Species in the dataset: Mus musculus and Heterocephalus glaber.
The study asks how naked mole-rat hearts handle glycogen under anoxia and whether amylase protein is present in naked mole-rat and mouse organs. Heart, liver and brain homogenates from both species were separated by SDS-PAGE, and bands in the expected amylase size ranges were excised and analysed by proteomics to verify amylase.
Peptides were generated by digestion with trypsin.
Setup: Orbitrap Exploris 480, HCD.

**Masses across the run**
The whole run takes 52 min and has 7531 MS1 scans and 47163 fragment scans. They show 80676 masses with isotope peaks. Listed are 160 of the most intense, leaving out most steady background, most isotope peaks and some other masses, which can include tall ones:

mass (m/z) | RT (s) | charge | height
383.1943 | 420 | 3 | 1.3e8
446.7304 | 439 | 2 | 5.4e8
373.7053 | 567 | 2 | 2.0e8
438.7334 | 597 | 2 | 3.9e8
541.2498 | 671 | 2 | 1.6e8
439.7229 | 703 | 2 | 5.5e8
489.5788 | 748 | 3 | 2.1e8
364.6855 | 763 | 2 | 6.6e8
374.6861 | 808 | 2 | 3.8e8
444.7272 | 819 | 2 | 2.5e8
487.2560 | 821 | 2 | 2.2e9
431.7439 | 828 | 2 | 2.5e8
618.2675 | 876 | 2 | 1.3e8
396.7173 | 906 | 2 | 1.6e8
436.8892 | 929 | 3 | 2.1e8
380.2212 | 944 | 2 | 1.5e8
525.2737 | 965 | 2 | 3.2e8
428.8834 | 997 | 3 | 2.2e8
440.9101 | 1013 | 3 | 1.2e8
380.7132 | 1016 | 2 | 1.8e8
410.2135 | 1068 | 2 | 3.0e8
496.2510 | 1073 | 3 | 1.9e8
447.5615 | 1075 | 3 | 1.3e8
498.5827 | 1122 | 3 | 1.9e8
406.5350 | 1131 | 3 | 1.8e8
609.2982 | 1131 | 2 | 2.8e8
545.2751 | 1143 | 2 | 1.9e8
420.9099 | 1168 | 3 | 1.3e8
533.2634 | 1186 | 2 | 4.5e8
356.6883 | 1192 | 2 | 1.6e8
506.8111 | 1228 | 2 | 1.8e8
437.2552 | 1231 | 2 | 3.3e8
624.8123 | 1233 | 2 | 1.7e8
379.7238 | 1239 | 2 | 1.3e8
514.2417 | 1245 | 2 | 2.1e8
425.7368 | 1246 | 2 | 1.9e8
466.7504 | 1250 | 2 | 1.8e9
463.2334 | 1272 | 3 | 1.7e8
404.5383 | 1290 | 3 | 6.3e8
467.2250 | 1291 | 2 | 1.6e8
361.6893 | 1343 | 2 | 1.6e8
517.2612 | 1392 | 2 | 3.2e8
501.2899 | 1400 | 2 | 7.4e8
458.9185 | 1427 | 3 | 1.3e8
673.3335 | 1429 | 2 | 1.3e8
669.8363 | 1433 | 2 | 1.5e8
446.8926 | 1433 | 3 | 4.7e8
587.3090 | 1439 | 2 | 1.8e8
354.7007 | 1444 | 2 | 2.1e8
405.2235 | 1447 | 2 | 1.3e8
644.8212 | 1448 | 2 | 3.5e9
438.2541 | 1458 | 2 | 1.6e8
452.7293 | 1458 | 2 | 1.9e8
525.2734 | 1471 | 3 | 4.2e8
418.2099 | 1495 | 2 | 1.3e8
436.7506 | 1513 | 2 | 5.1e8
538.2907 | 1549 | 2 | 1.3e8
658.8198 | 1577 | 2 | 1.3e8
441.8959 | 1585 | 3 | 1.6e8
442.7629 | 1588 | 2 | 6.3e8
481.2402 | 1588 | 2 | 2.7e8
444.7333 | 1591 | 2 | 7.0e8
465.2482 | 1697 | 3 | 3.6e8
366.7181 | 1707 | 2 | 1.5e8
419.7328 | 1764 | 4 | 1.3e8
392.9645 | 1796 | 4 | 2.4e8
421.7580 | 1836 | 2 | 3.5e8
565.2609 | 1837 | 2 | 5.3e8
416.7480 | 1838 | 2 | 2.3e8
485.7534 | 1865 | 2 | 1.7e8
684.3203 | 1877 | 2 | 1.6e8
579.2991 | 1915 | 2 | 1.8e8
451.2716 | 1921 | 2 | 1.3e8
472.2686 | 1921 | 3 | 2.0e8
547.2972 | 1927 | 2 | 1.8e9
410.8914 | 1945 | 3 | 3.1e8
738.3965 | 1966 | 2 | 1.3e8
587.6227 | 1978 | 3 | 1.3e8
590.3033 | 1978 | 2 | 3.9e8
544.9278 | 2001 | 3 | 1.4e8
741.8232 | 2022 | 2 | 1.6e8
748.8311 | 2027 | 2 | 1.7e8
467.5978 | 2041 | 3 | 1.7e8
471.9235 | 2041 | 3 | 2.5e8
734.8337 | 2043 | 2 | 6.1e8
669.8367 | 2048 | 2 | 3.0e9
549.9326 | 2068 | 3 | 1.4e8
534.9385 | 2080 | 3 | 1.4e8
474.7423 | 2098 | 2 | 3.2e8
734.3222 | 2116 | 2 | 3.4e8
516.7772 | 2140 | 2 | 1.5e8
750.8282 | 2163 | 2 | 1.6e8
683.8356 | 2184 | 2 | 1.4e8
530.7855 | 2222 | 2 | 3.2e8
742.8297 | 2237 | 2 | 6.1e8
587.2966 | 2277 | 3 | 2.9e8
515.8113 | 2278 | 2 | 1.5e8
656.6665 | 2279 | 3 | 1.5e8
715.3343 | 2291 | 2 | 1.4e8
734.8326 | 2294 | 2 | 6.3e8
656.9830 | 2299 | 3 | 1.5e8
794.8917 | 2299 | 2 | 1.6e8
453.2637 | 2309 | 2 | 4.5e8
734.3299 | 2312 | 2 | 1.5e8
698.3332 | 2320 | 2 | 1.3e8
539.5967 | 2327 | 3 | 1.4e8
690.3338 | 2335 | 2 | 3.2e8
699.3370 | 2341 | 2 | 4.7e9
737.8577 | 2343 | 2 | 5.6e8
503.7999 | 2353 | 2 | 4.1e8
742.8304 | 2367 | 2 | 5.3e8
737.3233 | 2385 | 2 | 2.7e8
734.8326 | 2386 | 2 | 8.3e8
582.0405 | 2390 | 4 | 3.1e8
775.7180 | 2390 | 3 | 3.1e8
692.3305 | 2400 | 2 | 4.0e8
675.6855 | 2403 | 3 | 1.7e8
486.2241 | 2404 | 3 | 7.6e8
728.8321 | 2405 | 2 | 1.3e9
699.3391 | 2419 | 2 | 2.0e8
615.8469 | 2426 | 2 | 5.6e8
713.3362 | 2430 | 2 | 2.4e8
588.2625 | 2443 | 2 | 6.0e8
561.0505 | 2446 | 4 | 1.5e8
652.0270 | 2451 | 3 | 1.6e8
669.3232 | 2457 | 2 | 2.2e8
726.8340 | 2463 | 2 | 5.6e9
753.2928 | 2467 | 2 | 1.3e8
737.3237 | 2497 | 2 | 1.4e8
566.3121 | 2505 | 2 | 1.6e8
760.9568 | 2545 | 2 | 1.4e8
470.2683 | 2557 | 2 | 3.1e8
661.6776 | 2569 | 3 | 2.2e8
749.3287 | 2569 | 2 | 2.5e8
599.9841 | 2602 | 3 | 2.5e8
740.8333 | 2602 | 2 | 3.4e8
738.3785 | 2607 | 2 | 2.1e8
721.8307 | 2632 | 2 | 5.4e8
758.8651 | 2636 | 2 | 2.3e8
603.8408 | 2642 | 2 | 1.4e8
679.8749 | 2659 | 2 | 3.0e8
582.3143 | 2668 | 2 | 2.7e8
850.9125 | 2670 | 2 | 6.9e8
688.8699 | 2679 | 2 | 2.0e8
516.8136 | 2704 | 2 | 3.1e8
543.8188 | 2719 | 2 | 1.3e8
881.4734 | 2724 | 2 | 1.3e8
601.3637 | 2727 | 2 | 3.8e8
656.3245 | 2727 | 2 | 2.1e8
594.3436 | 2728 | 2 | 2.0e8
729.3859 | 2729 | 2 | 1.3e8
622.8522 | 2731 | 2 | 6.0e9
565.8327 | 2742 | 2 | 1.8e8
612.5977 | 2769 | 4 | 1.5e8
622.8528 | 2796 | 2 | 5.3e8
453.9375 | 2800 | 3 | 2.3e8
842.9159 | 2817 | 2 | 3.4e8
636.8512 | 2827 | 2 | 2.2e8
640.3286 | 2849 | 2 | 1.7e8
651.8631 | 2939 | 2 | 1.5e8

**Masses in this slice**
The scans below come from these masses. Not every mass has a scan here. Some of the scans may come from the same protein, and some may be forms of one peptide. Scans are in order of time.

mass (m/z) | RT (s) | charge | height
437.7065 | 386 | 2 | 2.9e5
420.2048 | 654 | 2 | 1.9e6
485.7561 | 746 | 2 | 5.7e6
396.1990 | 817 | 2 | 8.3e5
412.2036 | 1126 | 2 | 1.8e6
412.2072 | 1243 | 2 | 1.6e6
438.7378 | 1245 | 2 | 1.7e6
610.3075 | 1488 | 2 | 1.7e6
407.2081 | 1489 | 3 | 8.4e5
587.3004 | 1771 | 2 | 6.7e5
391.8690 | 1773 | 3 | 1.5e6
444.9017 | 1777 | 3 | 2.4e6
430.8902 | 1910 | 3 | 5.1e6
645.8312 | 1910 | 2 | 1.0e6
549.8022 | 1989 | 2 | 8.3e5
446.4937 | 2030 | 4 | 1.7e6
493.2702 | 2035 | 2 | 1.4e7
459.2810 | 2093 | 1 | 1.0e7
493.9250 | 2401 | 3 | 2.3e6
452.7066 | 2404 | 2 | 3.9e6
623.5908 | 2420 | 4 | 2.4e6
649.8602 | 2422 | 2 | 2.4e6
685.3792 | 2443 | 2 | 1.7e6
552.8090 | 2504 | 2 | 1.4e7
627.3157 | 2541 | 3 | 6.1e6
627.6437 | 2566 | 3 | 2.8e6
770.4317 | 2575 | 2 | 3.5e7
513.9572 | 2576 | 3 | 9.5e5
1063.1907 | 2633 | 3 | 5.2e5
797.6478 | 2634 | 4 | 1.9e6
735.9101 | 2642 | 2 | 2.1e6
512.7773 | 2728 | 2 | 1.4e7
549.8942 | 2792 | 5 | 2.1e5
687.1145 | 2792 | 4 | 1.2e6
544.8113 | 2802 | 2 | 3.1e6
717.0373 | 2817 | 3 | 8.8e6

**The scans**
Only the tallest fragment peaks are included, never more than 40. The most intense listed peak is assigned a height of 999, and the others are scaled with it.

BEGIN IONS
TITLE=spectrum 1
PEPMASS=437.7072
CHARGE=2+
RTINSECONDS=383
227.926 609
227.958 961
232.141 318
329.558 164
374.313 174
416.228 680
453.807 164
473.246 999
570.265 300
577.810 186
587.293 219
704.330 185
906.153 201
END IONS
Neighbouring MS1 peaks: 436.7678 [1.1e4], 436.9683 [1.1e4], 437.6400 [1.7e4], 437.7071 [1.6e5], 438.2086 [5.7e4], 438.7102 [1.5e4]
Peaks accounted for:
- y2, 232.141
- y4, 416.228
- y5, 473.246
- y6, 587.293
- y6-NH3, 570.265
Candidates:
1. EGTNGPSGR	0.99
Source protein: Bifunctional epoxide hydrolase 2 (EPHX2, A0A0P6JG44, Heterocephalus glaber)

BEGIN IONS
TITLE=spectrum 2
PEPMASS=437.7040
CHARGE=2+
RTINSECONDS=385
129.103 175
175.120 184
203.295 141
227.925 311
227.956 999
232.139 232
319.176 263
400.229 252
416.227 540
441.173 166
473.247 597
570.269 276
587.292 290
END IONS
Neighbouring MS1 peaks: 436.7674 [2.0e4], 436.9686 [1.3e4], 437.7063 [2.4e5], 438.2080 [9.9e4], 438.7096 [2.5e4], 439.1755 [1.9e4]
The same precursor as scan 1 and at about the same time. Recurring here: that scan's y2, y4, y5 and y6.
Peaks accounted for:
- y1, 175.120
- y2, 232.139
- y3, 319.176
- y4, 416.227
- y5, 473.247
- y6, 587.292
- y6-NH3, 570.269
- b5-H2O, 441.173
Candidates:
1. EGTNGPSGR	0.99
Source protein: Bifunctional epoxide hydrolase 2 (EPHX2, A0A0P6JG44, Heterocephalus glaber)

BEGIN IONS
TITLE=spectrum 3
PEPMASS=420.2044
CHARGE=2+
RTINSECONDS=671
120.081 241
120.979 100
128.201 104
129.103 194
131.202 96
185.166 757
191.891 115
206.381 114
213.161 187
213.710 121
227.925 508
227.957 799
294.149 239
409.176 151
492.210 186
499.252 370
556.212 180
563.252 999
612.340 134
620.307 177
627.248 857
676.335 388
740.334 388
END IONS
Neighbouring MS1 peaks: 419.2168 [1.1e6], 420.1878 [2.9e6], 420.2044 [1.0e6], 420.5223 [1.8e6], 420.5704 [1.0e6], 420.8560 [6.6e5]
Peaks accounted for:
- y2, 294.149
- y3, 409.176
- y4, 556.212
- y5, 627.248
- y6, 740.334
- b2, 213.161
- y1-H2O, 129.103
- y4-CH4SO, 492.210
- y5-CH4SO, 563.252
- y6-CH4SO, 676.335
- a2, 185.166
Candidates:
1. VLAM[Oxidation]DM[Oxidation]K	0.99
Source protein: Bifunctional epoxide hydrolase 2 (EPHX2, A0A0P6JG44, Heterocephalus glaber)

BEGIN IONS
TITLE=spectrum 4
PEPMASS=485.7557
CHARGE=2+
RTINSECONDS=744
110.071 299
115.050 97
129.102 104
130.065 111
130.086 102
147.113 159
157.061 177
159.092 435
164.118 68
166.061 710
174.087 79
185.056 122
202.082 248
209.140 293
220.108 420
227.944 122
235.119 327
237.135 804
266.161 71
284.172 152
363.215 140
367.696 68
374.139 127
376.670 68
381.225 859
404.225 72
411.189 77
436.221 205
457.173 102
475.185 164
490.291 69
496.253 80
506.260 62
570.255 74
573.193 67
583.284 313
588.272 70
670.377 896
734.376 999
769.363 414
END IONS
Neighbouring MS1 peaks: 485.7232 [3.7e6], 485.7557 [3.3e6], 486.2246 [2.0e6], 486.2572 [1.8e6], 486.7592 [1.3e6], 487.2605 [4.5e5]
Peaks accounted for:
- y1, 147.113
- y4, 490.291
- y6, 734.376
- y6^2+, 367.696
- y7^2+, 436.221
- b2, 237.135
- y1-H2O, 129.102
- y1-NH3, 130.086
- y6-CH4SO, 670.377
- a2, 209.140
- int. PM[Oxidation]E, 374.139
- int. PM[Oxidation]ET, 475.185
- int. PM[Oxidation]ETI, 588.272
- imm. H, 110.071
Candidates:
1. VHPM[Oxidation]ETIK	0.99
Source protein: Bifunctional epoxide hydrolase 2 (EPHX2, A0A0P6JG44, Heterocephalus glaber)

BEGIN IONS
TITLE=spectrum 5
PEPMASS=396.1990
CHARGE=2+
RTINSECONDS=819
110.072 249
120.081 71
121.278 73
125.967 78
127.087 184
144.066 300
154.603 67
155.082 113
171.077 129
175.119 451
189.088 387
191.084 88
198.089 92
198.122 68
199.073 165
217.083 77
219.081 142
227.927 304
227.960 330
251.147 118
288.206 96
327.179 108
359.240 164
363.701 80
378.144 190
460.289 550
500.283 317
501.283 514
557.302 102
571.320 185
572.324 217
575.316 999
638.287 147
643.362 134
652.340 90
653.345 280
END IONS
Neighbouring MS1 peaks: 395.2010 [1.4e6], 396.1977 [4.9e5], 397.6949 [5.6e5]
Peaks accounted for:
- y1, 175.119
- y2, 288.206
- y3, 359.240
- y4, 460.289
- y5, 575.316
- b2, 217.083
- y5-H2O, 557.302
- b2-H2O, 199.073
- a2, 189.088
Candidates:
1. DTDTALR	0.90
Source protein: Bifunctional epoxide hydrolase 2 (EPHX2, A0A0P6JG44, Heterocephalus glaber)

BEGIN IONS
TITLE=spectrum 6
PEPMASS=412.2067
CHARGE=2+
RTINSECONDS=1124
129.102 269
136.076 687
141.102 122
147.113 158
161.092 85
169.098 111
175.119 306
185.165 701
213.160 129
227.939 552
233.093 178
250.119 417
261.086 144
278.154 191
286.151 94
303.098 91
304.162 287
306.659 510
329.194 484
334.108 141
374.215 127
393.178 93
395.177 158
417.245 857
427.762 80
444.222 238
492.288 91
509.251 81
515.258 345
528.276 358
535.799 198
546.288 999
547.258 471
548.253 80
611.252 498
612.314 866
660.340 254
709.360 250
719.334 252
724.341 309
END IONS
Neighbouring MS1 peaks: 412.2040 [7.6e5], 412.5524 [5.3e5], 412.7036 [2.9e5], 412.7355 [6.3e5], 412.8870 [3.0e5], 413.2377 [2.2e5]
Relative to scan 3, this peptide measures about 16.00 Da lighter. The peaks in common include that scan's b2. Shifted by that mass: that scan's y2 to 278.154, y3 to 393.178, y5 to 611.252, y6 to 724.341.
Peaks accounted for:
- y1, 147.113
- y2, 278.154
- y3, 393.178
- y5, 611.252
- y6, 724.341
- b2, 213.160
- y1-H2O, 129.102
- y5-CH4SO, 547.258
- y6-CH4SO, 660.340
- a2, 185.165
Candidates:
1. VLAM[Oxidation]DMK	0.99
Source protein: Bifunctional epoxide hydrolase 2 (EPHX2, A0A0P6JG44, Heterocephalus glaber)

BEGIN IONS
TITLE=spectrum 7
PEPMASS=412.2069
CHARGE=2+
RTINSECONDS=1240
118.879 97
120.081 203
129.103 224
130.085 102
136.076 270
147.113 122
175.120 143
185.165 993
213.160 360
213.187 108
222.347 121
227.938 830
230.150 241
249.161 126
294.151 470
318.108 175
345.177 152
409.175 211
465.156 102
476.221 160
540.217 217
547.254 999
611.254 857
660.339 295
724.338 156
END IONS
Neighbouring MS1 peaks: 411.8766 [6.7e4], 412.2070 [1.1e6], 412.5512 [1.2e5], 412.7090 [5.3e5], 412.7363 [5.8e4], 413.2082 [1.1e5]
Same precursor as scan 6, but 2 min later. A modification may sit on another residue here, which would move the fragments between the two sites. Shared peaks include that scan's b2, y1, y5 and y6.
Peaks accounted for:
- y1, 147.113
- y2, 294.151
- y3, 409.175
- y4, 540.217
- y5, 611.254
- y6, 724.338
- b2, 213.160
- y1-H2O, 129.103
- y1-NH3, 130.085
- y2-CH4SO, 230.150
- y3-CH4SO, 345.177
- y4-CH4SO, 476.221
- y5-CH4SO, 547.254
- y6-CH4SO, 660.339
- a2, 185.165
Candidates:
1. VLAMDM[Oxidation]K	0.99
Source protein: Bifunctional epoxide hydrolase 2 (EPHX2, A0A0P6JG44, Heterocephalus glaber)

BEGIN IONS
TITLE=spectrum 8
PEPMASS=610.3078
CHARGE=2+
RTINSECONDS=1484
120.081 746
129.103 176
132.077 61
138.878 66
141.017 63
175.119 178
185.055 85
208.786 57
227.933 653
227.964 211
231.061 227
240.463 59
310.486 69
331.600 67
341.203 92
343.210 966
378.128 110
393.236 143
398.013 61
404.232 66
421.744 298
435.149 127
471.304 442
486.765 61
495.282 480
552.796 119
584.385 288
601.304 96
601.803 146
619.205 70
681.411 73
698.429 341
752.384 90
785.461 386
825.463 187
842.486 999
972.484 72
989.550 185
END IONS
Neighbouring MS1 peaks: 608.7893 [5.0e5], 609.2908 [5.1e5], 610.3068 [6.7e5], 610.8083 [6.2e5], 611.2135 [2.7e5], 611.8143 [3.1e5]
Peaks accounted for:
- y1, 175.119
- y3, 343.210
- y4, 471.304
- y5, 584.385
- y6, 698.429
- y7, 785.461
- y7^2+, 393.236
- y8, 842.486
- y8^2+, 421.744
- y9, 989.550
- y9^2+, 495.282
- y10^2+, 552.796
- b2, 231.061
- b3, 378.128
- b4, 435.149
- y6-NH3, 681.411
- y6-NH3^2+, 341.203
- y8-NH3, 825.463
- y9-NH3^2+, 486.765
- b6-NH3, 619.205
- precursor-H2O^2+, 601.304
- precursor-NH3^2+, 601.803
- imm. F, 120.081
Candidates:
1. DDFGSNLKPAR	0.99
Source protein: Bifunctional epoxide hydrolase 2 (EPHX2, A0A0P6JG44, Heterocephalus glaber)

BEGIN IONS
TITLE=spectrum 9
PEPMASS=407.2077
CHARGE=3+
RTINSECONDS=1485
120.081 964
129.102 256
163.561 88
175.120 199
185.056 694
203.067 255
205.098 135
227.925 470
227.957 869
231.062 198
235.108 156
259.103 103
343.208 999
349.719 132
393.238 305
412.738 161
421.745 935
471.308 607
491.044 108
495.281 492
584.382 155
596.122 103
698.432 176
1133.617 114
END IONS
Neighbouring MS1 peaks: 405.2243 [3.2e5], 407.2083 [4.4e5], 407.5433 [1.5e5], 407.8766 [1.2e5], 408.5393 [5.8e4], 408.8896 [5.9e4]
Same neutral mass as scan 8, at another charge and at about the same time. Shared peaks include scan 8's y1, y3, y4, y5, y6, y7^2+, y8^2+ and y9^2+.
Peaks accounted for:
- y1, 175.120
- y3, 343.208
- y4, 471.308
- y5, 584.382
- y6, 698.432
- y6^2+, 349.719
- y7^2+, 393.238
- y8^2+, 421.745
- y9^2+, 495.281
- b2, 231.062
- y8-H2O^2+, 412.738
- a2, 203.067
- int. FG, 205.098
- int. GSN, 259.103
- imm. F, 120.081
Candidates:
1. DDFGSNLKPAR	0.99
Source protein: Bifunctional epoxide hydrolase 2 (EPHX2, A0A0P6JG44, Heterocephalus glaber)

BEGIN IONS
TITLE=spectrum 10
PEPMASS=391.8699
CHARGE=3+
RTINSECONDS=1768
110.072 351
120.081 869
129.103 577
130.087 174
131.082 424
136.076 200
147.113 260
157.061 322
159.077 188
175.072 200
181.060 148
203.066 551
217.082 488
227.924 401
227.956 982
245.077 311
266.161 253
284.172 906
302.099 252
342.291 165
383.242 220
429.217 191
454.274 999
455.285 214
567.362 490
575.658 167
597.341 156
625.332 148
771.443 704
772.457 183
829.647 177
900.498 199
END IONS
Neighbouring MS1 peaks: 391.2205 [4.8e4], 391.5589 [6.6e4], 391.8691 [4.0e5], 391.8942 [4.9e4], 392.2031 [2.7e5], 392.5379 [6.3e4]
Peaks accounted for:
- y1, 147.113
- y2, 284.172
- y3, 383.242
- y4, 454.274
- y5, 567.362
- y7, 771.443
- y8, 900.498
- b2, 159.077
- y1-H2O, 129.103
- y1-NH3, 130.087
- y2-H2O, 266.161
- a2, 131.082
- int. SD-CO, 175.072
- int. SD, 203.066
- int. DE-CO, 217.082
- int. DE, 245.077
- int. DEG, 302.099
- imm. H, 110.072
- imm. F, 120.081
Candidates:
1. ASDEGFLAVHK	0.99
Source protein: a variant or close relative of Bifunctional epoxide hydrolase 2 (EPHX2, A0A0P6JG44, Heterocephalus glaber)

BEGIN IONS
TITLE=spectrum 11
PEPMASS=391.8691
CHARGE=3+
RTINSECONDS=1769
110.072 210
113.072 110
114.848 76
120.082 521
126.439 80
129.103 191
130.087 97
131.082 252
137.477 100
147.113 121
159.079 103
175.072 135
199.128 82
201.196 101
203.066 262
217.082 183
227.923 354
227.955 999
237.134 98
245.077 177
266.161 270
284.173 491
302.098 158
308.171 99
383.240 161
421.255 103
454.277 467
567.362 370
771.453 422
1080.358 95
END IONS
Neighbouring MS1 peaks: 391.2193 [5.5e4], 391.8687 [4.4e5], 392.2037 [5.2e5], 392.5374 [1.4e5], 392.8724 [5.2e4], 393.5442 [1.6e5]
Same precursor as scan 10 and at about the same time. Shared peaks include that scan's b2, y1, y2, y3, y4, y5 and y7.
Peaks accounted for:
- y1, 147.113
- y2, 284.173
- y3, 383.240
- y4, 454.277
- y5, 567.362
- y7, 771.453
- b2, 159.079
- y1-H2O, 129.103
- y1-NH3, 130.087
- y2-H2O, 266.161
- a2, 131.082
- int. SD-CO, 175.072
- int. SD, 203.066
- int. DE-CO, 217.082
- int. VH, 237.134
- int. DE, 245.077
- int. DEG, 302.098
- int. AVH, 308.171
- int. LAVH, 421.255
- imm. H, 110.072
- imm. F, 120.082
Candidates:
1. ASDEGFLAVHK	0.99
Source protein: a variant or close relative of Bifunctional epoxide hydrolase 2 (EPHX2, A0A0P6JG44, Heterocephalus glaber)

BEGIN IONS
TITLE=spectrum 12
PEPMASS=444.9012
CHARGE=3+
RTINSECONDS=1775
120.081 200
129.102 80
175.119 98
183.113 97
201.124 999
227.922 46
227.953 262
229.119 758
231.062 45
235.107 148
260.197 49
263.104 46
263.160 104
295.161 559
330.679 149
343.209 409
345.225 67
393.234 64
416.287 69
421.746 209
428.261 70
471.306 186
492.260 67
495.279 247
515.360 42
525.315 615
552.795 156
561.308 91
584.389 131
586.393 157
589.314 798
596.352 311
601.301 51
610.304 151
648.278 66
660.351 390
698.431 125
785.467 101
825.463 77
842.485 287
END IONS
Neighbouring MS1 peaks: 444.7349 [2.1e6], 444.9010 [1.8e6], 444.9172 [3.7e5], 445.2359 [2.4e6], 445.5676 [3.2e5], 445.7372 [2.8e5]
Relative to scan 9, this peptide measures about 113.08 Da heavier. Recurring here: that scan's y1, y3, y4, y5, y6, y7^2+, y8^2+ and y9^2+.
Peaks accounted for:
- y1, 175.119
- y3, 343.209
- y4, 471.306
- y5, 584.389
- y6, 698.431
- y7, 785.467
- y7^2+, 393.234
- y8, 842.485
- y8^2+, 421.746
- y9^2+, 495.279
- y10^2+, 552.795
- y11^2+, 610.304
- b2, 229.119
- y8-NH3, 825.463
- y11-H2O^2+, 601.301
- a2, 201.124
- int. DD, 231.062
- int. DF-CO, 235.107
- int. DF, 263.104
- imm. F, 120.081
Candidates:
1. LDDFGSNLKPAR	0.99
Source protein: Bifunctional epoxide hydrolase 2 (EPHX2, A0A0P6JG44, Heterocephalus glaber)

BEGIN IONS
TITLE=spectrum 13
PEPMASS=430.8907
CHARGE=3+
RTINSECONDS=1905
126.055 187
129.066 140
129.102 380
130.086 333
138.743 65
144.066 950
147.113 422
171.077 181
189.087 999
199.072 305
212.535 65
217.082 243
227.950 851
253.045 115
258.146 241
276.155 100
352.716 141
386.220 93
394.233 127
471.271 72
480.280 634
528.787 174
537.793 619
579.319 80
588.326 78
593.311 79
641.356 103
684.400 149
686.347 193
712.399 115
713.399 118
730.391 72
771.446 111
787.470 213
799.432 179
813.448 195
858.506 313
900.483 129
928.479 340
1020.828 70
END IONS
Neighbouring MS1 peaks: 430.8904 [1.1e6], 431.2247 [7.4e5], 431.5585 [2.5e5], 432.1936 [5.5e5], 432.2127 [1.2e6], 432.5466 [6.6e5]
Relative to scan 5, this peptide measures about 499.27 Da heavier. Shared peaks include scan 5's b2. Shifted by that mass: scan 5's y2 to 787.470 (y6 here), y3 to 858.506 (y7 here).
Peaks accounted for:
- y1, 147.113
- y2, 276.155
- y6, 787.470
- y6^2+, 394.233
- y7, 858.506
- y8^2+, 480.280
- y9^2+, 537.793
- b2, 217.082
- y1-H2O, 129.102
- y1-NH3, 130.086
- y2-H2O, 258.146
- y8-H2O^2+, 471.271
- y9-H2O^2+, 528.787
- y10-H2O^2+, 579.319
- b2-H2O, 199.072
- a2, 189.087
Candidates:
1. DTDTALRELEK	0.99
Source protein: Bifunctional epoxide hydrolase 2 (EPHX2, A0A0P6JG44, Heterocephalus glaber)

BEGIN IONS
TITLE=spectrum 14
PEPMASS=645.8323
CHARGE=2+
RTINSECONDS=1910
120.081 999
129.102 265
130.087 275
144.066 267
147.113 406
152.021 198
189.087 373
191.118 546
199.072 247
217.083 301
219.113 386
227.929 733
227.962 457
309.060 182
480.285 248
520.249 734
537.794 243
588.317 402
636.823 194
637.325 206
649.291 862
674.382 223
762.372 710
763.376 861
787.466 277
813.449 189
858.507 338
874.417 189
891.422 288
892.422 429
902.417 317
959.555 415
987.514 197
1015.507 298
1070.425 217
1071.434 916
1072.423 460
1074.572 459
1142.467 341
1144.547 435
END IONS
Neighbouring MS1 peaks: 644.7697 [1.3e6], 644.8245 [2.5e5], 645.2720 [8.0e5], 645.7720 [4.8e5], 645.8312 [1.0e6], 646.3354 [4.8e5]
The same neutral mass as scan 13, in a different charge state and at about the same time. Shared peaks include that scan's b2, y1, y6, y7, y8^2+ and y9^2+.
Peaks accounted for:
- y1, 147.113
- y5, 674.382
- y6, 787.466
- y7, 858.507
- y8, 959.555
- y8^2+, 480.285
- y9, 1074.572
- y9^2+, 537.794
- y10^2+, 588.317
- b2, 217.083
- b8, 902.417
- b9, 1015.507
- b10, 1144.547
- y1-H2O, 129.102
- y1-NH3, 130.087
- b2-H2O, 199.072
- a2, 189.087
- a9, 987.514
- precursor-H2O^2+, 636.823
- precursor-NH3^2+, 637.325
Candidates:
1. DTDTALRELEK	0.99
Source protein: Bifunctional epoxide hydrolase 2 (EPHX2, A0A0P6JG44, Heterocephalus glaber)

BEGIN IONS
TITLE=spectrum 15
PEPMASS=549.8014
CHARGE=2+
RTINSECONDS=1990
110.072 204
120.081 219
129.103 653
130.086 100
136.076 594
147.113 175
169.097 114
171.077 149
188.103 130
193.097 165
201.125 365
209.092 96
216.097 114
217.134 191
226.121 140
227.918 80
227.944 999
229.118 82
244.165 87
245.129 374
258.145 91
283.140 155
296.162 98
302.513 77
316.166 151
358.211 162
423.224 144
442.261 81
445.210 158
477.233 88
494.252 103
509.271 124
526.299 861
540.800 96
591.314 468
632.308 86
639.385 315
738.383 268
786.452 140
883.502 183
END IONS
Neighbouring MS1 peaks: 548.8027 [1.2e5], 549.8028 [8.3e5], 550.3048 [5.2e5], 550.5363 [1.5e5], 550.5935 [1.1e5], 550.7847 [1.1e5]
Peaks accounted for:
- y1, 147.113
- y2, 244.165
- y3, 358.211
- y5, 526.299
- y6, 639.385
- y7, 786.452
- y8, 883.502
- y8^2+, 442.261
- b2, 216.097
- y1-H2O, 129.103
- y1-NH3, 130.086
- y5-NH3, 509.271
- a2, 188.103
- precursor-H2O^2+, 540.800
- int. PAN, 283.140
- imm. F, 120.081
Candidates:
1. NTPFIPANPK	0.99
Source protein: Bifunctional epoxide hydrolase 2 (EPHX2, A0A0P6JG44, Heterocephalus glaber)

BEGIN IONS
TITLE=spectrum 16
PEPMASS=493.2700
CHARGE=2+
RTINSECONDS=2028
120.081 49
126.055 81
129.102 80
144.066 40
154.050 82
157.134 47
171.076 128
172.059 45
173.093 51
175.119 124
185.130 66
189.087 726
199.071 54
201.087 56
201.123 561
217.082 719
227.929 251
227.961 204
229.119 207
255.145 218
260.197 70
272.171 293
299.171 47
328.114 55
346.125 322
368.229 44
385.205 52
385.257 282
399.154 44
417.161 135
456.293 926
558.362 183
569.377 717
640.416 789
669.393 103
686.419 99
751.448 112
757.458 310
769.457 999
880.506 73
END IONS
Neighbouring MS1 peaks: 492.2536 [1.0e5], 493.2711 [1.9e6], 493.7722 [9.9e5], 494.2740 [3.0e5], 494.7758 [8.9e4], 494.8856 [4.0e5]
Peaks accounted for:
- y1, 175.119
- y2, 272.171
- y3, 385.257
- y4, 456.293
- y5, 569.377
- y6, 640.416
- y7, 769.457
- b2, 217.082
- b3, 346.125
- b4, 417.161
- y2-NH3, 255.145
- y3-NH3, 368.229
- y7-H2O, 751.448
- b2-H2O, 199.071
- b3-H2O, 328.114
- b4-H2O, 399.154
- a2, 189.087
- int. AL-CO, 157.134
- int. EA-CO, 173.093
- int. AL, 185.130
- int. EA, 201.087
Candidates:
1. SEEALALPR	0.99
Source protein: Bifunctional epoxide hydrolase 2 (EPHX2, A0A0P6JG44, Heterocephalus glaber)

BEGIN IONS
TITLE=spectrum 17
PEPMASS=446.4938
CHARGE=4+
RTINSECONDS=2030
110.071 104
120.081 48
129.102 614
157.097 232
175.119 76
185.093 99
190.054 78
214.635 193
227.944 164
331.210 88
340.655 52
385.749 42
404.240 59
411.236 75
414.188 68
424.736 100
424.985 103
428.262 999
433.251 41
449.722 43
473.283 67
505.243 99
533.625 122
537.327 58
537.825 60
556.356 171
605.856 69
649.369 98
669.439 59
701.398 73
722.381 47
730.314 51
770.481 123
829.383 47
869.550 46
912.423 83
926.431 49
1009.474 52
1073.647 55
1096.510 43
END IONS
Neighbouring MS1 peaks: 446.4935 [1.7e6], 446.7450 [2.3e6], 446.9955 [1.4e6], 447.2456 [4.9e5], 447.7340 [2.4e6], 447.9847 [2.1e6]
Peaks accounted for:
- y1, 175.119
- y3, 331.210
- y4, 428.262
- y4^2+, 214.635
- y5, 556.356
- y6, 669.439
- y7, 770.481
- y7^2+, 385.749
- y8, 869.550
- y10, 1073.647
- y10^2+, 537.327
- y11^2+, 605.856
- y11^3+, 404.240
- y12^2+, 649.369
- y12^3+, 433.251
- y15^3+, 533.625
- y16^4+, 424.736
- b2, 185.093
- y4-NH3, 411.236
- b11-H2O, 1096.510
- a2, 157.097
- imm. H, 110.071
- imm. F, 120.081
- y16^4+ isotope, 424.985
- y10^2+ isotope, 537.825
Candidates:
1. SPSDVSHGFVTIKPGVR	0.99
Source protein: Bifunctional epoxide hydrolase 2 (EPHX2, A0A0P6JG44, Heterocephalus glaber)

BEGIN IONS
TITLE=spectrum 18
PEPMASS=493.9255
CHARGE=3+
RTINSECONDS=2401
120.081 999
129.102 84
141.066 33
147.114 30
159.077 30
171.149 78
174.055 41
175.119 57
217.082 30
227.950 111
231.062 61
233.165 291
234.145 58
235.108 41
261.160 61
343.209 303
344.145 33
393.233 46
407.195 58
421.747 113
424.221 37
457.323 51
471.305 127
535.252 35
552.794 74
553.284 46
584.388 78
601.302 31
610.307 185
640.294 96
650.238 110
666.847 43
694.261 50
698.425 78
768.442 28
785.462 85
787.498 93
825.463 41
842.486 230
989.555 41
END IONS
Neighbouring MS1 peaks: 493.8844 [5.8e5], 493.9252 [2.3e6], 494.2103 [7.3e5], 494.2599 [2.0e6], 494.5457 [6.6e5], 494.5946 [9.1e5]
Compared with scan 12, the neutral mass is about 147.07 Da heavier. Recurring here: that scan's y5, y6, y7, y7^2+, y8, y8^2+, y10^2+ and y11^2+.
Peaks accounted for:
- y1, 175.119
- y3, 343.209
- y4, 471.305
- y5, 584.388
- y6, 698.425
- y7, 785.462
- y7^2+, 393.233
- y8, 842.486
- y8^2+, 421.747
- y9, 989.555
- y10^2+, 552.794
- y11^2+, 610.307
- y12^2+, 666.847
- b2, 261.160
- y7-NH3, 768.442
- y8-NH3, 825.463
- y11-H2O^2+, 601.302
- a2, 233.165
- int. DD, 231.062
- int. LDD, 344.145
- imm. F, 120.081
Candidates:
1. FLDDFGSNLKPAR	0.99
Source protein: Bifunctional epoxide hydrolase 2 (EPHX2, A0A0P6JG44, Heterocephalus glaber)

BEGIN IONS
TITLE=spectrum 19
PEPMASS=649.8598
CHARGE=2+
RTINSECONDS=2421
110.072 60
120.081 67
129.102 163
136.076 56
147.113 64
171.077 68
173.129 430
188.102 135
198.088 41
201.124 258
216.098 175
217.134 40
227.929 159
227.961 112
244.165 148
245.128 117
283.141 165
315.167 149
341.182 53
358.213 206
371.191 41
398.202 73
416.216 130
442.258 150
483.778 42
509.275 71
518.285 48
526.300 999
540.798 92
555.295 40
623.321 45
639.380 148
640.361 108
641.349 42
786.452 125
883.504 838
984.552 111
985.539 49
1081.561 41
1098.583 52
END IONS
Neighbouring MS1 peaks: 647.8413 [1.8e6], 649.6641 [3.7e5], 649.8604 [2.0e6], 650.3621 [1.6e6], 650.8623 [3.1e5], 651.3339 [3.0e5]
Compared with scan 15, the neutral mass is about 200.12 Da heavier. Shared peaks include scan 15's y1, y2, y3, y5, y6, y7, y8 and y8^2+. Shifted by that mass: scan 15's b2 to 416.216 (b4 here).
Peaks accounted for:
- y1, 147.113
- y2, 244.165
- y3, 358.213
- y5, 526.300
- y6, 639.380
- y7, 786.452
- y8, 883.504
- y8^2+, 442.258
- y9, 984.552
- b2, 201.124
- b3, 315.167
- b4, 416.216
- y1-H2O, 129.102
- y3-NH3, 341.182
- y5-NH3, 509.275
- y9-H2O^2+, 483.778
- y10-NH3, 1081.561
- y10-H2O^2+, 540.798
- b4-H2O, 398.202
- a2, 173.129
- precursor-NH3^2+, 641.349
- int. NT-CO, 188.102
- int. NT-H2O, 198.088
- int. NT, 216.098
- int. PF-CO, 217.134
- int. PF, 245.128
- int. PAN, 283.141
- imm. F, 120.081
Candidates:
1. SLNTPFIPANPK	0.99
Source protein: Bifunctional epoxide hydrolase 2 (EPHX2, A0A0P6JG44, Heterocephalus glaber)

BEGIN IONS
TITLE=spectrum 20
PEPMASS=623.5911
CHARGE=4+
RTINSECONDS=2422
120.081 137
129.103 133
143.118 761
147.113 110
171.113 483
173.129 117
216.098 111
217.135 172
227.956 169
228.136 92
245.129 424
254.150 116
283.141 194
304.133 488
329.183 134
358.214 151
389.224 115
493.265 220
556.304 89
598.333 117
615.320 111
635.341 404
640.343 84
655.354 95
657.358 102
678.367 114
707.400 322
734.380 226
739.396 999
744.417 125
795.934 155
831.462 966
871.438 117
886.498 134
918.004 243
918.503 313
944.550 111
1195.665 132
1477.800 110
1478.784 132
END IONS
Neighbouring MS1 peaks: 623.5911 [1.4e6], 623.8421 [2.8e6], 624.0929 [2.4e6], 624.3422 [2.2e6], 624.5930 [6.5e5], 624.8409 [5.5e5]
Peaks accounted for:
- y1, 147.113
- y6, 734.380
- y7, 871.438
- y10, 1195.665
- y10^2+, 598.333
- y11^2+, 655.354
- y13, 1477.800
- y13^2+, 739.396
- y13^3+, 493.265
- y14^2+, 795.934
- y16^2+, 918.004
- b2, 171.113
- b4, 329.183
- b6, 556.304
- b7, 657.358
- y1-H2O, 129.103
- y13-CH4SO^2+, 707.400
- a2, 143.118
- int. NT, 216.098
- int. PF-CO, 217.135
- int. LN, 228.136
- int. PF, 245.129
- int. PAN, 283.141
- int. PFI, 358.214
- int. PFIPAN, 640.343
- imm. F, 120.081
- y16^2+ isotope, 918.503
Candidates:
1. AVASLNTPFIPANPKVHPM[Oxidation]ETIK	0.99
Source protein: Bifunctional epoxide hydrolase 2 (EPHX2, A0A0P6JG44, Heterocephalus glaber)

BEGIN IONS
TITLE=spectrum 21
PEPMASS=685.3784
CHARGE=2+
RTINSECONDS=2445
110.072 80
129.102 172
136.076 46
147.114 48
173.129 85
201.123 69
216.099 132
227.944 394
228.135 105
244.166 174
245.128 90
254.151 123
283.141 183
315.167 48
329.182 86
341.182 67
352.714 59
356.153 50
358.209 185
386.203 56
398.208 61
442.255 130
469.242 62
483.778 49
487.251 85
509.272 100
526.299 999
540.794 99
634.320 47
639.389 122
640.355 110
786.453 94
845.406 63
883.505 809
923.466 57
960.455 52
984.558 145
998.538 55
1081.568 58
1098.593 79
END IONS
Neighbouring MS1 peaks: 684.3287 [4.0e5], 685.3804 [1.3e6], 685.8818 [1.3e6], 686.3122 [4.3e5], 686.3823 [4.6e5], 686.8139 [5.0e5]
Compared with scan 19, this peptide measures about 71.04 Da heavier. Recurring here: scan 19's y2, y3, y5, y6, y7, y8, y8^2+ and y9. Shifted by that mass: that scan's b3 to 386.203 (b4 here), b4 to 487.251 (b5 here).
Peaks accounted for:
- y1, 147.114
- y2, 244.166
- y3, 358.209
- y5, 526.299
- y6, 639.389
- y7, 786.453
- y8, 883.505
- y8^2+, 442.255
- y9, 984.558
- y10, 1098.593
- b4, 386.203
- b5, 487.251
- y1-H2O, 129.102
- y3-NH3, 341.182
- y5-NH3, 509.272
- y9-H2O^2+, 483.778
- y10-NH3, 1081.568
- y10-H2O^2+, 540.794
- b3-H2O, 254.151
- b5-H2O, 469.242
- int. SL-CO, 173.129
- int. SL, 201.123
- int. NT, 216.099
- int. LN, 228.135
- int. PF, 245.128
- int. PAN, 283.141
- int. SLN, 315.167
- int. LNT, 329.182
Candidates:
1. ASLNTPFIPANPK	0.99
Source protein: Bifunctional epoxide hydrolase 2 (EPHX2, A0A0P6JG44, Heterocephalus glaber)

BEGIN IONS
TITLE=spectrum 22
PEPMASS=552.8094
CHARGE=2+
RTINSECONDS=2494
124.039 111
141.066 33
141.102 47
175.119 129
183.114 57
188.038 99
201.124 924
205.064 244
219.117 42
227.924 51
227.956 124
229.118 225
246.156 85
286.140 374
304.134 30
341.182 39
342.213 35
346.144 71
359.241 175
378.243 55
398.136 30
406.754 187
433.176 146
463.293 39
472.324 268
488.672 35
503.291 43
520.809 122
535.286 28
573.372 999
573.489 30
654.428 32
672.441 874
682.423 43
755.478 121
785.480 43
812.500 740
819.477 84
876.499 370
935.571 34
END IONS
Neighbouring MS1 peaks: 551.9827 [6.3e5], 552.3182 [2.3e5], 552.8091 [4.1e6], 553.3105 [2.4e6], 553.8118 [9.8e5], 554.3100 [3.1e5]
Peaks accounted for:
- y1, 175.119
- y2, 246.156
- y3, 359.241
- y4, 472.324
- y5, 573.372
- y6, 672.441
- y7, 819.477
- y8, 876.499
- b2, 229.118
- b3, 286.140
- b4, 433.176
- y3-NH3, 342.213
- y6-H2O, 654.428
- y7-CH4SO, 755.478
- y8-CH4SO, 812.500
- a2, 201.124
- precursor-CH4SO^2+, 520.809
- int. GM[Oxidation], 205.064
- int. GM[Oxidation]V, 304.134
Candidates:
1. DLGM[Oxidation]VTILAR	0.99
Source protein: Bifunctional epoxide hydrolase 2 (EPHX2, A0A0P6JG44, Heterocephalus glaber)

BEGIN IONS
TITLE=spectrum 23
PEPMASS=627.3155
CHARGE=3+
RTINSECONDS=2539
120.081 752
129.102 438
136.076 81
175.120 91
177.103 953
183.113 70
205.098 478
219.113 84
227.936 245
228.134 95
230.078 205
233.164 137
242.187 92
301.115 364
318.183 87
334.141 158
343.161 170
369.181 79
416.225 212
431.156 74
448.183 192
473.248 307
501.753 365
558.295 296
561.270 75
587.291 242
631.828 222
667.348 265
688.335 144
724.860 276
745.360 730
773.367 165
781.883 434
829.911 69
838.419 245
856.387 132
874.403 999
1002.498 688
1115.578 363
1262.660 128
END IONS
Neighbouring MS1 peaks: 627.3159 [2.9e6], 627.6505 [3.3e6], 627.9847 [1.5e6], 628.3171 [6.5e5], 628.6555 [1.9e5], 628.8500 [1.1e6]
Relative to scan 1, this peptide measures about 1005.52 Da heavier. Shared peaks include scan 1's y4, y5 and y6.
Peaks accounted for:
- y1, 175.120
- y4, 416.225
- y5, 473.248
- y6, 587.291
- y7, 688.335
- y8, 745.360
- y9, 874.403
- y10, 1002.498
- y10^2+, 501.753
- y11, 1115.578
- y11^2+, 558.295
- y12, 1262.660
- y12^2+, 631.828
- y13^2+, 667.348
- y14^2+, 724.860
- y15^2+, 781.883
- y16^2+, 838.419
- b2, 205.098
- b3, 318.183
- y9-H2O, 856.387
- y15-NH3^2+, 773.367
- y16-NH3^2+, 829.911
- a2, 177.103
- int. AF, 219.113
- int. LN, 228.134
- int. ND, 230.078
- int. LK, 242.187
- int. NDA, 301.115
- int. DAF, 334.141
- int. LND, 343.161
- int. NDAF, 448.183
- imm. F, 120.081
Candidates:
1. GFLNDAFLKEGTNGPSGR	0.99
Source protein: Bifunctional epoxide hydrolase 2 (EPHX2, A0A0P6JG44, Heterocephalus glaber)

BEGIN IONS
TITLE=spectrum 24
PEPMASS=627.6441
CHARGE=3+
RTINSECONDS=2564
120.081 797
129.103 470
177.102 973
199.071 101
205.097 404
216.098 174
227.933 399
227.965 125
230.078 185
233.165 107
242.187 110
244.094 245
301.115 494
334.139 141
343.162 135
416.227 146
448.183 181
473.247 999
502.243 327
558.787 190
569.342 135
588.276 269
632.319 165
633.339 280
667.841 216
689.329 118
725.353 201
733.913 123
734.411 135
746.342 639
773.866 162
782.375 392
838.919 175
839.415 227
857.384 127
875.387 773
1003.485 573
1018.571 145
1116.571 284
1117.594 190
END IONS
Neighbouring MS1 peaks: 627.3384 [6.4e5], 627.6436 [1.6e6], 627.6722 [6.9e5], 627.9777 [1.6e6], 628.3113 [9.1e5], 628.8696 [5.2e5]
Compared with scan 23, this peptide measures about 0.99 Da heavier. Recurring here: that scan's b2, y4 and y5. Moved by the same mass: that scan's y6 to 588.276, y7 to 689.329, y8 to 746.342, y9 to 875.387, y10 to 1003.485.
Peaks accounted for:
- y4, 416.227
- y5, 473.247
- y6, 588.276
- y7, 689.329
- y8, 746.342
- y9, 875.387
- y10, 1003.485
- y10^2+, 502.243
- y11, 1116.571
- y11^2+, 558.787
- y12^2+, 632.319
- y13^2+, 667.841
- y14^2+, 725.353
- y15^2+, 782.375
- y16^2+, 838.919
- b2, 205.097
- y9-H2O, 857.384
- y15-NH3^2+, 773.866
- a2, 177.102
- int. ND, 230.078
- int. LK, 242.187
- int. NDA, 301.115
- int. DAF, 334.139
- int. LND, 343.162
- int. NDAF, 448.183
- imm. F, 120.081
- y16^2+ isotope, 839.415
Candidates:
1. GFLNDAFLKEGTN[Deamidated]GPSGR	0.99
Source protein: Bifunctional epoxide hydrolase 2 (EPHX2, A0A0P6JG44, Heterocephalus glaber)

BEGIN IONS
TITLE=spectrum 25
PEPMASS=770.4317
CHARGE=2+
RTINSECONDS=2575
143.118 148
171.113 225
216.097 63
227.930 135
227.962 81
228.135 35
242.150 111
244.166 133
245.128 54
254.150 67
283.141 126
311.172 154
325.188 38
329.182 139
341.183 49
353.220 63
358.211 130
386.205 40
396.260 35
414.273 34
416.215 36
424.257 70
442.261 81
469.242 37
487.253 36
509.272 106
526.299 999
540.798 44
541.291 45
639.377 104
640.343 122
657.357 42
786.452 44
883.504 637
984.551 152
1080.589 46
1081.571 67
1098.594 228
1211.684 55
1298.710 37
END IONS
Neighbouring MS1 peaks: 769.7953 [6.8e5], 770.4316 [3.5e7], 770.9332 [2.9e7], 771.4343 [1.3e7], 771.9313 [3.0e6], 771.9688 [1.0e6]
Compared with scan 21, the neutral mass is about 170.11 Da heavier. Recurring here: scan 21's y2, y3, y5, y6, y7, y8, y9 and y10. Moved by the same mass: scan 21's b5 to 657.357 (b7 here).
Peaks accounted for:
- y2, 244.166
- y3, 358.211
- y5, 526.299
- y6, 639.377
- y7, 786.452
- y8, 883.504
- y9, 984.551
- y10, 1098.594
- y11, 1211.684
- y12, 1298.710
- b2, 171.113
- b3, 242.150
- b4, 329.182
- b7, 657.357
- y3-NH3, 341.183
- y5-NH3, 509.272
- y10-H2O, 1080.589
- y10-NH3, 1081.571
- y10-H2O^2+, 540.798
- y10-NH3^2+, 541.291
- b4-H2O, 311.172
- b5-H2O, 424.257
- a2, 143.118
- int. NT, 216.097
- int. LN, 228.135
- int. PF, 245.128
- int. PAN, 283.141
- int. ASLN, 386.205
- int. SLNT, 416.215
- int. PFIPAN, 640.343
Candidates:
1. AVASLNTPFIPANPK	0.99
Source protein: Bifunctional epoxide hydrolase 2 (EPHX2, A0A0P6JG44, Heterocephalus glaber)

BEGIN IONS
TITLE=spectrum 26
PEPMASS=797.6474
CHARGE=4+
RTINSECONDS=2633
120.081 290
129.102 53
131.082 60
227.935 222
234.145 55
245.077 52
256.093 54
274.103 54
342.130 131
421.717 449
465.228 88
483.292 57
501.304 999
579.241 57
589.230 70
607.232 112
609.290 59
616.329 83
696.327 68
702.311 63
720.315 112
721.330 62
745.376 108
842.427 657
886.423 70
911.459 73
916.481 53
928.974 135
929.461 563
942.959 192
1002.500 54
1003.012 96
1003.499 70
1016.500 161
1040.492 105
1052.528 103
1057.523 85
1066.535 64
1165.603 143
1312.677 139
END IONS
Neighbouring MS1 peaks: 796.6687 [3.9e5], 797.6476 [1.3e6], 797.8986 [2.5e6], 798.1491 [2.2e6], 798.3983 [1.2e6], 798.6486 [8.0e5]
Peaks accounted for:
- y2, 234.145
- y5, 501.304
- y6, 616.329
- y7, 745.376
- y8, 842.427
- y8^2+, 421.717
- y9, 929.461
- y9^2+, 465.228
- y10, 1057.523
- b3, 274.103
- b6, 607.232
- b7, 720.315
- b17^2+, 886.423
- b18^2+, 942.959
- b19^2+, 1016.500
- y1-H2O, 129.102
- y5-H2O, 483.292
- y9-H2O, 911.459
- y10-NH3, 1040.492
- b3-H2O, 256.093
- b6-H2O, 589.230
- b7-H2O, 702.311
- a2, 131.082
- a6, 579.241
- int. DE, 245.077
- int. PED, 342.130
- int. PEDPGL, 609.290
- imm. F, 120.081
Candidates:
1. ASDEGFLPVHKVTEM[Oxidation]GGLFVQSPEDPGLSK	0.90
Source protein: Bifunctional epoxide hydrolase 2 (EPHX2, A0A0P6JG44, Heterocephalus glaber)

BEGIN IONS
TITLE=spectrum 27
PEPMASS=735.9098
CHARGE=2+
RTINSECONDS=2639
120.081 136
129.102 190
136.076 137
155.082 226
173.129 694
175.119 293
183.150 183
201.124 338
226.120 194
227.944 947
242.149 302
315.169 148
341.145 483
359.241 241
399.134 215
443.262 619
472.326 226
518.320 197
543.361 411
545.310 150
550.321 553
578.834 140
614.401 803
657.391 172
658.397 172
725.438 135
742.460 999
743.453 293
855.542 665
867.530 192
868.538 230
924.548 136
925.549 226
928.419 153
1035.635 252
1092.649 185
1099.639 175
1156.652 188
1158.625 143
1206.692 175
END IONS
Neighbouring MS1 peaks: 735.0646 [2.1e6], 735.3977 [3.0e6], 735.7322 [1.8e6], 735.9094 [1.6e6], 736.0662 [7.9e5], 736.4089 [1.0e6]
Peaks accounted for:
- y1, 175.119
- y3, 359.241
- y4, 472.326
- y5, 543.361
- y6, 614.401
- y7, 742.460
- y8, 855.542
- y10, 1099.639
- y10^2+, 550.321
- y11, 1156.652
- y11^2+, 578.834
- b2, 201.124
- b3, 315.169
- y7-NH3, 725.438
- y10-CH4SO, 1035.635
- y10-CH4SO^2+, 518.320
- y11-CH4SO, 1092.649
- y12-CH4SO, 1206.692
- a2, 173.129
- int. GP, 155.082
Candidates:
1. SINGPM[Oxidation]LQAALALR	0.99
Source protein: Bifunctional epoxide hydrolase 2 (EPHX2, A0A0P6JG44, Heterocephalus glaber)
Likely interfering peptide: LQVNAGDQPGADLGPLITPQAK [z=3] - b2 242.149, y4 443.262, y6 657.391, y8 867.530, y9 924.548

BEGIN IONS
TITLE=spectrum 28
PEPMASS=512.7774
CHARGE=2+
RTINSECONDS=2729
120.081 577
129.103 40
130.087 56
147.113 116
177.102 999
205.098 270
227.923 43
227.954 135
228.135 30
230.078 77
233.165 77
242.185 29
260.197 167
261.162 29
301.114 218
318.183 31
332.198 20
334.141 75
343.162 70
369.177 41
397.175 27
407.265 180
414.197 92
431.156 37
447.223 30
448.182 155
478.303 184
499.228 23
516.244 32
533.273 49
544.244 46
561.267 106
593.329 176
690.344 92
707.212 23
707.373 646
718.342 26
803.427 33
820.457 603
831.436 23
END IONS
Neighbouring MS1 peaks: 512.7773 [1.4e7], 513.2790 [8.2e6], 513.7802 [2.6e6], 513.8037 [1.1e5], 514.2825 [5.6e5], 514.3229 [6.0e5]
Relative to scan 23, this peptide measures about 855.38 Da lighter. Recurring here: that scan's b2 and b3. Moved by the same mass: scan 23's y10 to 147.113 (y1 here), y11 to 260.197 (y2 here), y12 to 407.265 (y3 here).
Peaks accounted for:
- y1, 147.113
- y2, 260.197
- y3, 407.265
- y4, 478.303
- y5, 593.329
- y6, 707.373
- y7, 820.457
- b2, 205.098
- b3, 318.183
- y1-H2O, 129.103
- y1-NH3, 130.087
- y2-H2O, 242.185
- y6-NH3, 690.344
- y7-NH3, 803.427
- a2, 177.102
- int. LN, 228.135
- int. ND, 230.078
- int. FL-CO, 233.165
- int. FL, 261.162
- int. NDA, 301.114
- int. AFL, 332.198
- int. DAF, 334.141
- int. LND, 343.162
- int. LNDA, 414.197
- int. DAFL, 447.223
- int. NDAF, 448.182
- imm. F, 120.081
Candidates:
1. GFLNDAFLK	0.99
Source protein: Bifunctional epoxide hydrolase 2 (EPHX2, A0A0P6JG44, Heterocephalus glaber)

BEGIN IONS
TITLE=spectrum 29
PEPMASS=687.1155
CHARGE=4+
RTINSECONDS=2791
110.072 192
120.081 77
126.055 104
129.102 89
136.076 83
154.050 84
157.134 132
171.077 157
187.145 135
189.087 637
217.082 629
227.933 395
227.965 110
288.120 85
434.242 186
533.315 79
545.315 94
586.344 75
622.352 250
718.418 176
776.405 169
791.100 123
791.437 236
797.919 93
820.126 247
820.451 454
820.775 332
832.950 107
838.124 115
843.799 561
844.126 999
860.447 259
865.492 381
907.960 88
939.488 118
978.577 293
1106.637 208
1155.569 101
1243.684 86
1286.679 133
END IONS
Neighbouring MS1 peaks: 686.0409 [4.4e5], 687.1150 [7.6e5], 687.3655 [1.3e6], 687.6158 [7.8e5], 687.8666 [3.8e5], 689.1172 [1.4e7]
Peaks accounted for:
- y4, 434.242
- y7, 718.418
- y8, 865.492
- y9, 978.577
- y10, 1106.637
- y11, 1243.684
- y11^2+, 622.352
- y21^3+, 791.100
- y22^3+, 820.126
- y23^3+, 843.799
- b2, 217.082
- b3, 288.120
- b11, 1155.569
- y10-NH3^2+, 545.315
- a2, 189.087
- imm. H, 110.072
- imm. F, 120.081
- y21^3+ isotope, 791.437
- y23^3+ isotope, 844.126
Candidates:
1. SEASGIRLPEDFSIHQIFGKVTSAR	0.90
Source protein: Bifunctional epoxide hydrolase 2 (EPHX2, A0A0P6JG44, Heterocephalus glaber)

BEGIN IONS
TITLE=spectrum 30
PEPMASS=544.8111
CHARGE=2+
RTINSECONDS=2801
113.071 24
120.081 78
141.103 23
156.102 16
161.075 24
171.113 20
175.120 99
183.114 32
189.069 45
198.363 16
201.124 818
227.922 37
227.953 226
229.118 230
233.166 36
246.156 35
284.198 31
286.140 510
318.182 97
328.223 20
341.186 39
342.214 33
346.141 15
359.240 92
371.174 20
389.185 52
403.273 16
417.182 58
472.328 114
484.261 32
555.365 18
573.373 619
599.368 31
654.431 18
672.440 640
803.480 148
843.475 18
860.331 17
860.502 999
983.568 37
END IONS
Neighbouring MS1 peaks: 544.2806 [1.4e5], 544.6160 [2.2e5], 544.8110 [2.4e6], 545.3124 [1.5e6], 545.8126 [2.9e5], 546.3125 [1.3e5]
Relative to scan 22, this peptide measures about 16.00 Da lighter. Shared peaks include scan 22's b2, b3, y1, y2, y3, y4, y5 and y6. Moved by the same mass: scan 22's b4 to 417.182, y7 to 803.480, y8 to 860.502.
Peaks accounted for:
- y1, 175.120
- y2, 246.156
- y3, 359.240
- y4, 472.328
- y5, 573.373
- y6, 672.440
- y7, 803.480
- y8, 860.502
- b2, 229.118
- b3, 286.140
- b4, 417.182
- b8, 843.475
- y3-NH3, 342.214
- y5-H2O, 555.365
- y6-H2O, 654.431
- a2, 201.124
- a4, 389.185
- int. GM-CO, 161.075
- int. LG, 171.113
- int. GM, 189.069
- int. TIL, 328.223
Candidates:
1. DLGMVTILAR	0.99
Source protein: Bifunctional epoxide hydrolase 2 (EPHX2, A0A0P6JG44, Heterocephalus glaber)

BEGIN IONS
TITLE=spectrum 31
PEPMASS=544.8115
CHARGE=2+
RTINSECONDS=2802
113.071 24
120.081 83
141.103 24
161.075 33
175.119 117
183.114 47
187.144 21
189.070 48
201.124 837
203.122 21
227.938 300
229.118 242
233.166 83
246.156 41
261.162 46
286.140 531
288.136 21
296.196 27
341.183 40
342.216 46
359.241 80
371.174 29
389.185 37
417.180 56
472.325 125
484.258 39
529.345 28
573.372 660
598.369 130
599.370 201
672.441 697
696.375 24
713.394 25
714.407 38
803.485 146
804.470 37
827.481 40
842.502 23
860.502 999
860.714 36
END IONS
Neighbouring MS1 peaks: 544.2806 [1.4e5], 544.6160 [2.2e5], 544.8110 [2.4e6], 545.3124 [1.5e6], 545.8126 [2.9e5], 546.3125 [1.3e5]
The same precursor as scan 30 and at about the same time. Shared peaks include that scan's y1, y2, y3, y4, y5, y6, y7 and y8.
Peaks accounted for:
- y1, 175.119
- y2, 246.156
- y3, 359.241
- y4, 472.325
- y5, 573.372
- y6, 672.441
- y7, 803.485
- y8, 860.502
- b2, 229.118
- b3, 286.140
- b4, 417.180
- y3-NH3, 342.216
- a2, 201.124
- a4, 389.185
- int. GM-CO, 161.075
- int. GM, 189.070
- int. GMV, 288.136
Candidates:
1. DLGMVTILAR	0.99
Source protein: Bifunctional epoxide hydrolase 2 (EPHX2, A0A0P6JG44, Heterocephalus glaber)

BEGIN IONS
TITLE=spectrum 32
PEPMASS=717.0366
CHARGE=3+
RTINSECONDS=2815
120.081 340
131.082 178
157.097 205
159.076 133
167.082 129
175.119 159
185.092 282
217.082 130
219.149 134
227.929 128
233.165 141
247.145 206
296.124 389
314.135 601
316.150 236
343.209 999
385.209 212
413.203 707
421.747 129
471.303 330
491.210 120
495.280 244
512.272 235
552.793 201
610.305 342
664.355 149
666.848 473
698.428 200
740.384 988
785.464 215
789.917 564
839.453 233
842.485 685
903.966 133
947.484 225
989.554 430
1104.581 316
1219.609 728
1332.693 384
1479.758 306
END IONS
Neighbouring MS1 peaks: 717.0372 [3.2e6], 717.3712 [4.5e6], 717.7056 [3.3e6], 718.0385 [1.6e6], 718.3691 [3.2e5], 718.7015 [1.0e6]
Compared with scan 18, the neutral mass is about 669.33 Da heavier. Recurring here: that scan's y6, y7, y8, y8^2+, y9, y10^2+, y11^2+ and y12^2+.
Peaks accounted for:
- y1, 175.119
- y3, 343.209
- y4, 471.303
- y6, 698.428
- y7, 785.464
- y8, 842.485
- y8^2+, 421.747
- y9, 989.554
- y9^2+, 495.280
- y10, 1104.581
- y10^2+, 552.793
- y11, 1219.609
- y11^2+, 610.305
- y12, 1332.693
- y12^2+, 666.848
- y13, 1479.758
- y13^2+, 740.384
- y14^2+, 789.917
- y15^2+, 839.453
- y17^2+, 947.484
- b2, 159.076
- a2, 131.082
- int. SP-CO, 157.097
- int. SP-H2O, 167.082
- int. SP, 185.092
- int. SE, 217.082
- int. VF-CO, 219.149
- int. VF, 247.145
- int. PSE-H2O, 296.124
- int. PSE, 314.135
- int. SEV, 316.150
- int. PSEV, 413.203
- int. FLDD, 491.210
- int. PSEVV, 512.272
- imm. F, 120.081
Candidates:
1. ASPSEVVFLDDFGSNLKPAR	0.99
Source protein: Bifunctional epoxide hydrolase 2 (EPHX2, A0A0P6JG44, Heterocephalus glaber)

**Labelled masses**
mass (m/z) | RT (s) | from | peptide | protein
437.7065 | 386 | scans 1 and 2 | EGTNGPSGR | EPHX2
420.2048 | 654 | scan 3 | VLAM[Oxidation]DM[Oxidation]K | EPHX2
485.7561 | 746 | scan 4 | VHPM[Oxidation]ETIK | EPHX2
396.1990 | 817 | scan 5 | DTDTALR | EPHX2
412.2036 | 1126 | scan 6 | VLAM[Oxidation]DMK | EPHX2
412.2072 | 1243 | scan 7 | VLAMDM[Oxidation]K | EPHX2
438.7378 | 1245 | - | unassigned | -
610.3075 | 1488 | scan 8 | DDFGSNLKPAR | EPHX2
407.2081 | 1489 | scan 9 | DDFGSNLKPAR | EPHX2
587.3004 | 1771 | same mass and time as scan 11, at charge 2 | ASDEGFLAVHK | a variant or close relative of EPHX2
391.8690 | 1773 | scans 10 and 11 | ASDEGFLAVHK | a variant or close relative of EPHX2
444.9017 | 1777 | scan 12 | LDDFGSNLKPAR | EPHX2
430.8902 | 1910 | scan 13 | DTDTALRELEK | EPHX2
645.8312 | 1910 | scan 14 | DTDTALRELEK | EPHX2
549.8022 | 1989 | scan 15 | NTPFIPANPK | EPHX2
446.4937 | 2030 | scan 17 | SPSDVSHGFVTIKPGVR | EPHX2
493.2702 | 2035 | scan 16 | SEEALALPR | EPHX2
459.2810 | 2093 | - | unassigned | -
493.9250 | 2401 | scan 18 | FLDDFGSNLKPAR | EPHX2
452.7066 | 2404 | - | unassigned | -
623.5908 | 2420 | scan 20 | AVASLNTPFIPANPKVHPM[Oxidation]ETIK | EPHX2
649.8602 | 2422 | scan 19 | SLNTPFIPANPK | EPHX2
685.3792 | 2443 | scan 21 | ASLNTPFIPANPK | EPHX2
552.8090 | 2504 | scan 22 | DLGM[Oxidation]VTILAR | EPHX2
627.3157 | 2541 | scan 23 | GFLNDAFLKEGTNGPSGR | EPHX2
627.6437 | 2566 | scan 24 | GFLNDAFLKEGTN[Deamidated]GPSGR | EPHX2
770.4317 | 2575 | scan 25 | AVASLNTPFIPANPK | EPHX2
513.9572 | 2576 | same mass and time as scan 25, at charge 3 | AVASLNTPFIPANPK | EPHX2
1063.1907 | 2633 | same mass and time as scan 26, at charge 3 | ASDEGFLPVHKVTEM[Oxidation]GGLFVQSPEDPGLSK | EPHX2
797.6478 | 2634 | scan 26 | ASDEGFLPVHKVTEM[Oxidation]GGLFVQSPEDPGLSK | EPHX2
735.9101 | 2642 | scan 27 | SINGPM[Oxidation]LQAALALR | EPHX2
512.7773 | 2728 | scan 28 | GFLNDAFLK | EPHX2
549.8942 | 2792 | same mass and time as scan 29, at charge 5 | SEASGIRLPEDFSIHQIFGKVTSAR | EPHX2
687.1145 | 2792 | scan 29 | SEASGIRLPEDFSIHQIFGKVTSAR | EPHX2
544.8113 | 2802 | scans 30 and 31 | DLGMVTILAR | EPHX2
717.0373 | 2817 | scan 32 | ASPSEVVFLDDFGSNLKPAR | EPHX2

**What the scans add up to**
- Scans 1, 2, 3, 4, 5, 6, 7, 8, 9, 10, 11, 12, 13, 14, 15, 16, 17, 18, 19, 20, 21, 22, 23, 24, 25, 26, 27, 28, 29, 30, 31 and 32: 23 peptides of Bifunctional epoxide hydrolase 2 (EPHX2, A0A0P6JG44, Heterocephalus glaber) or of its close relatives.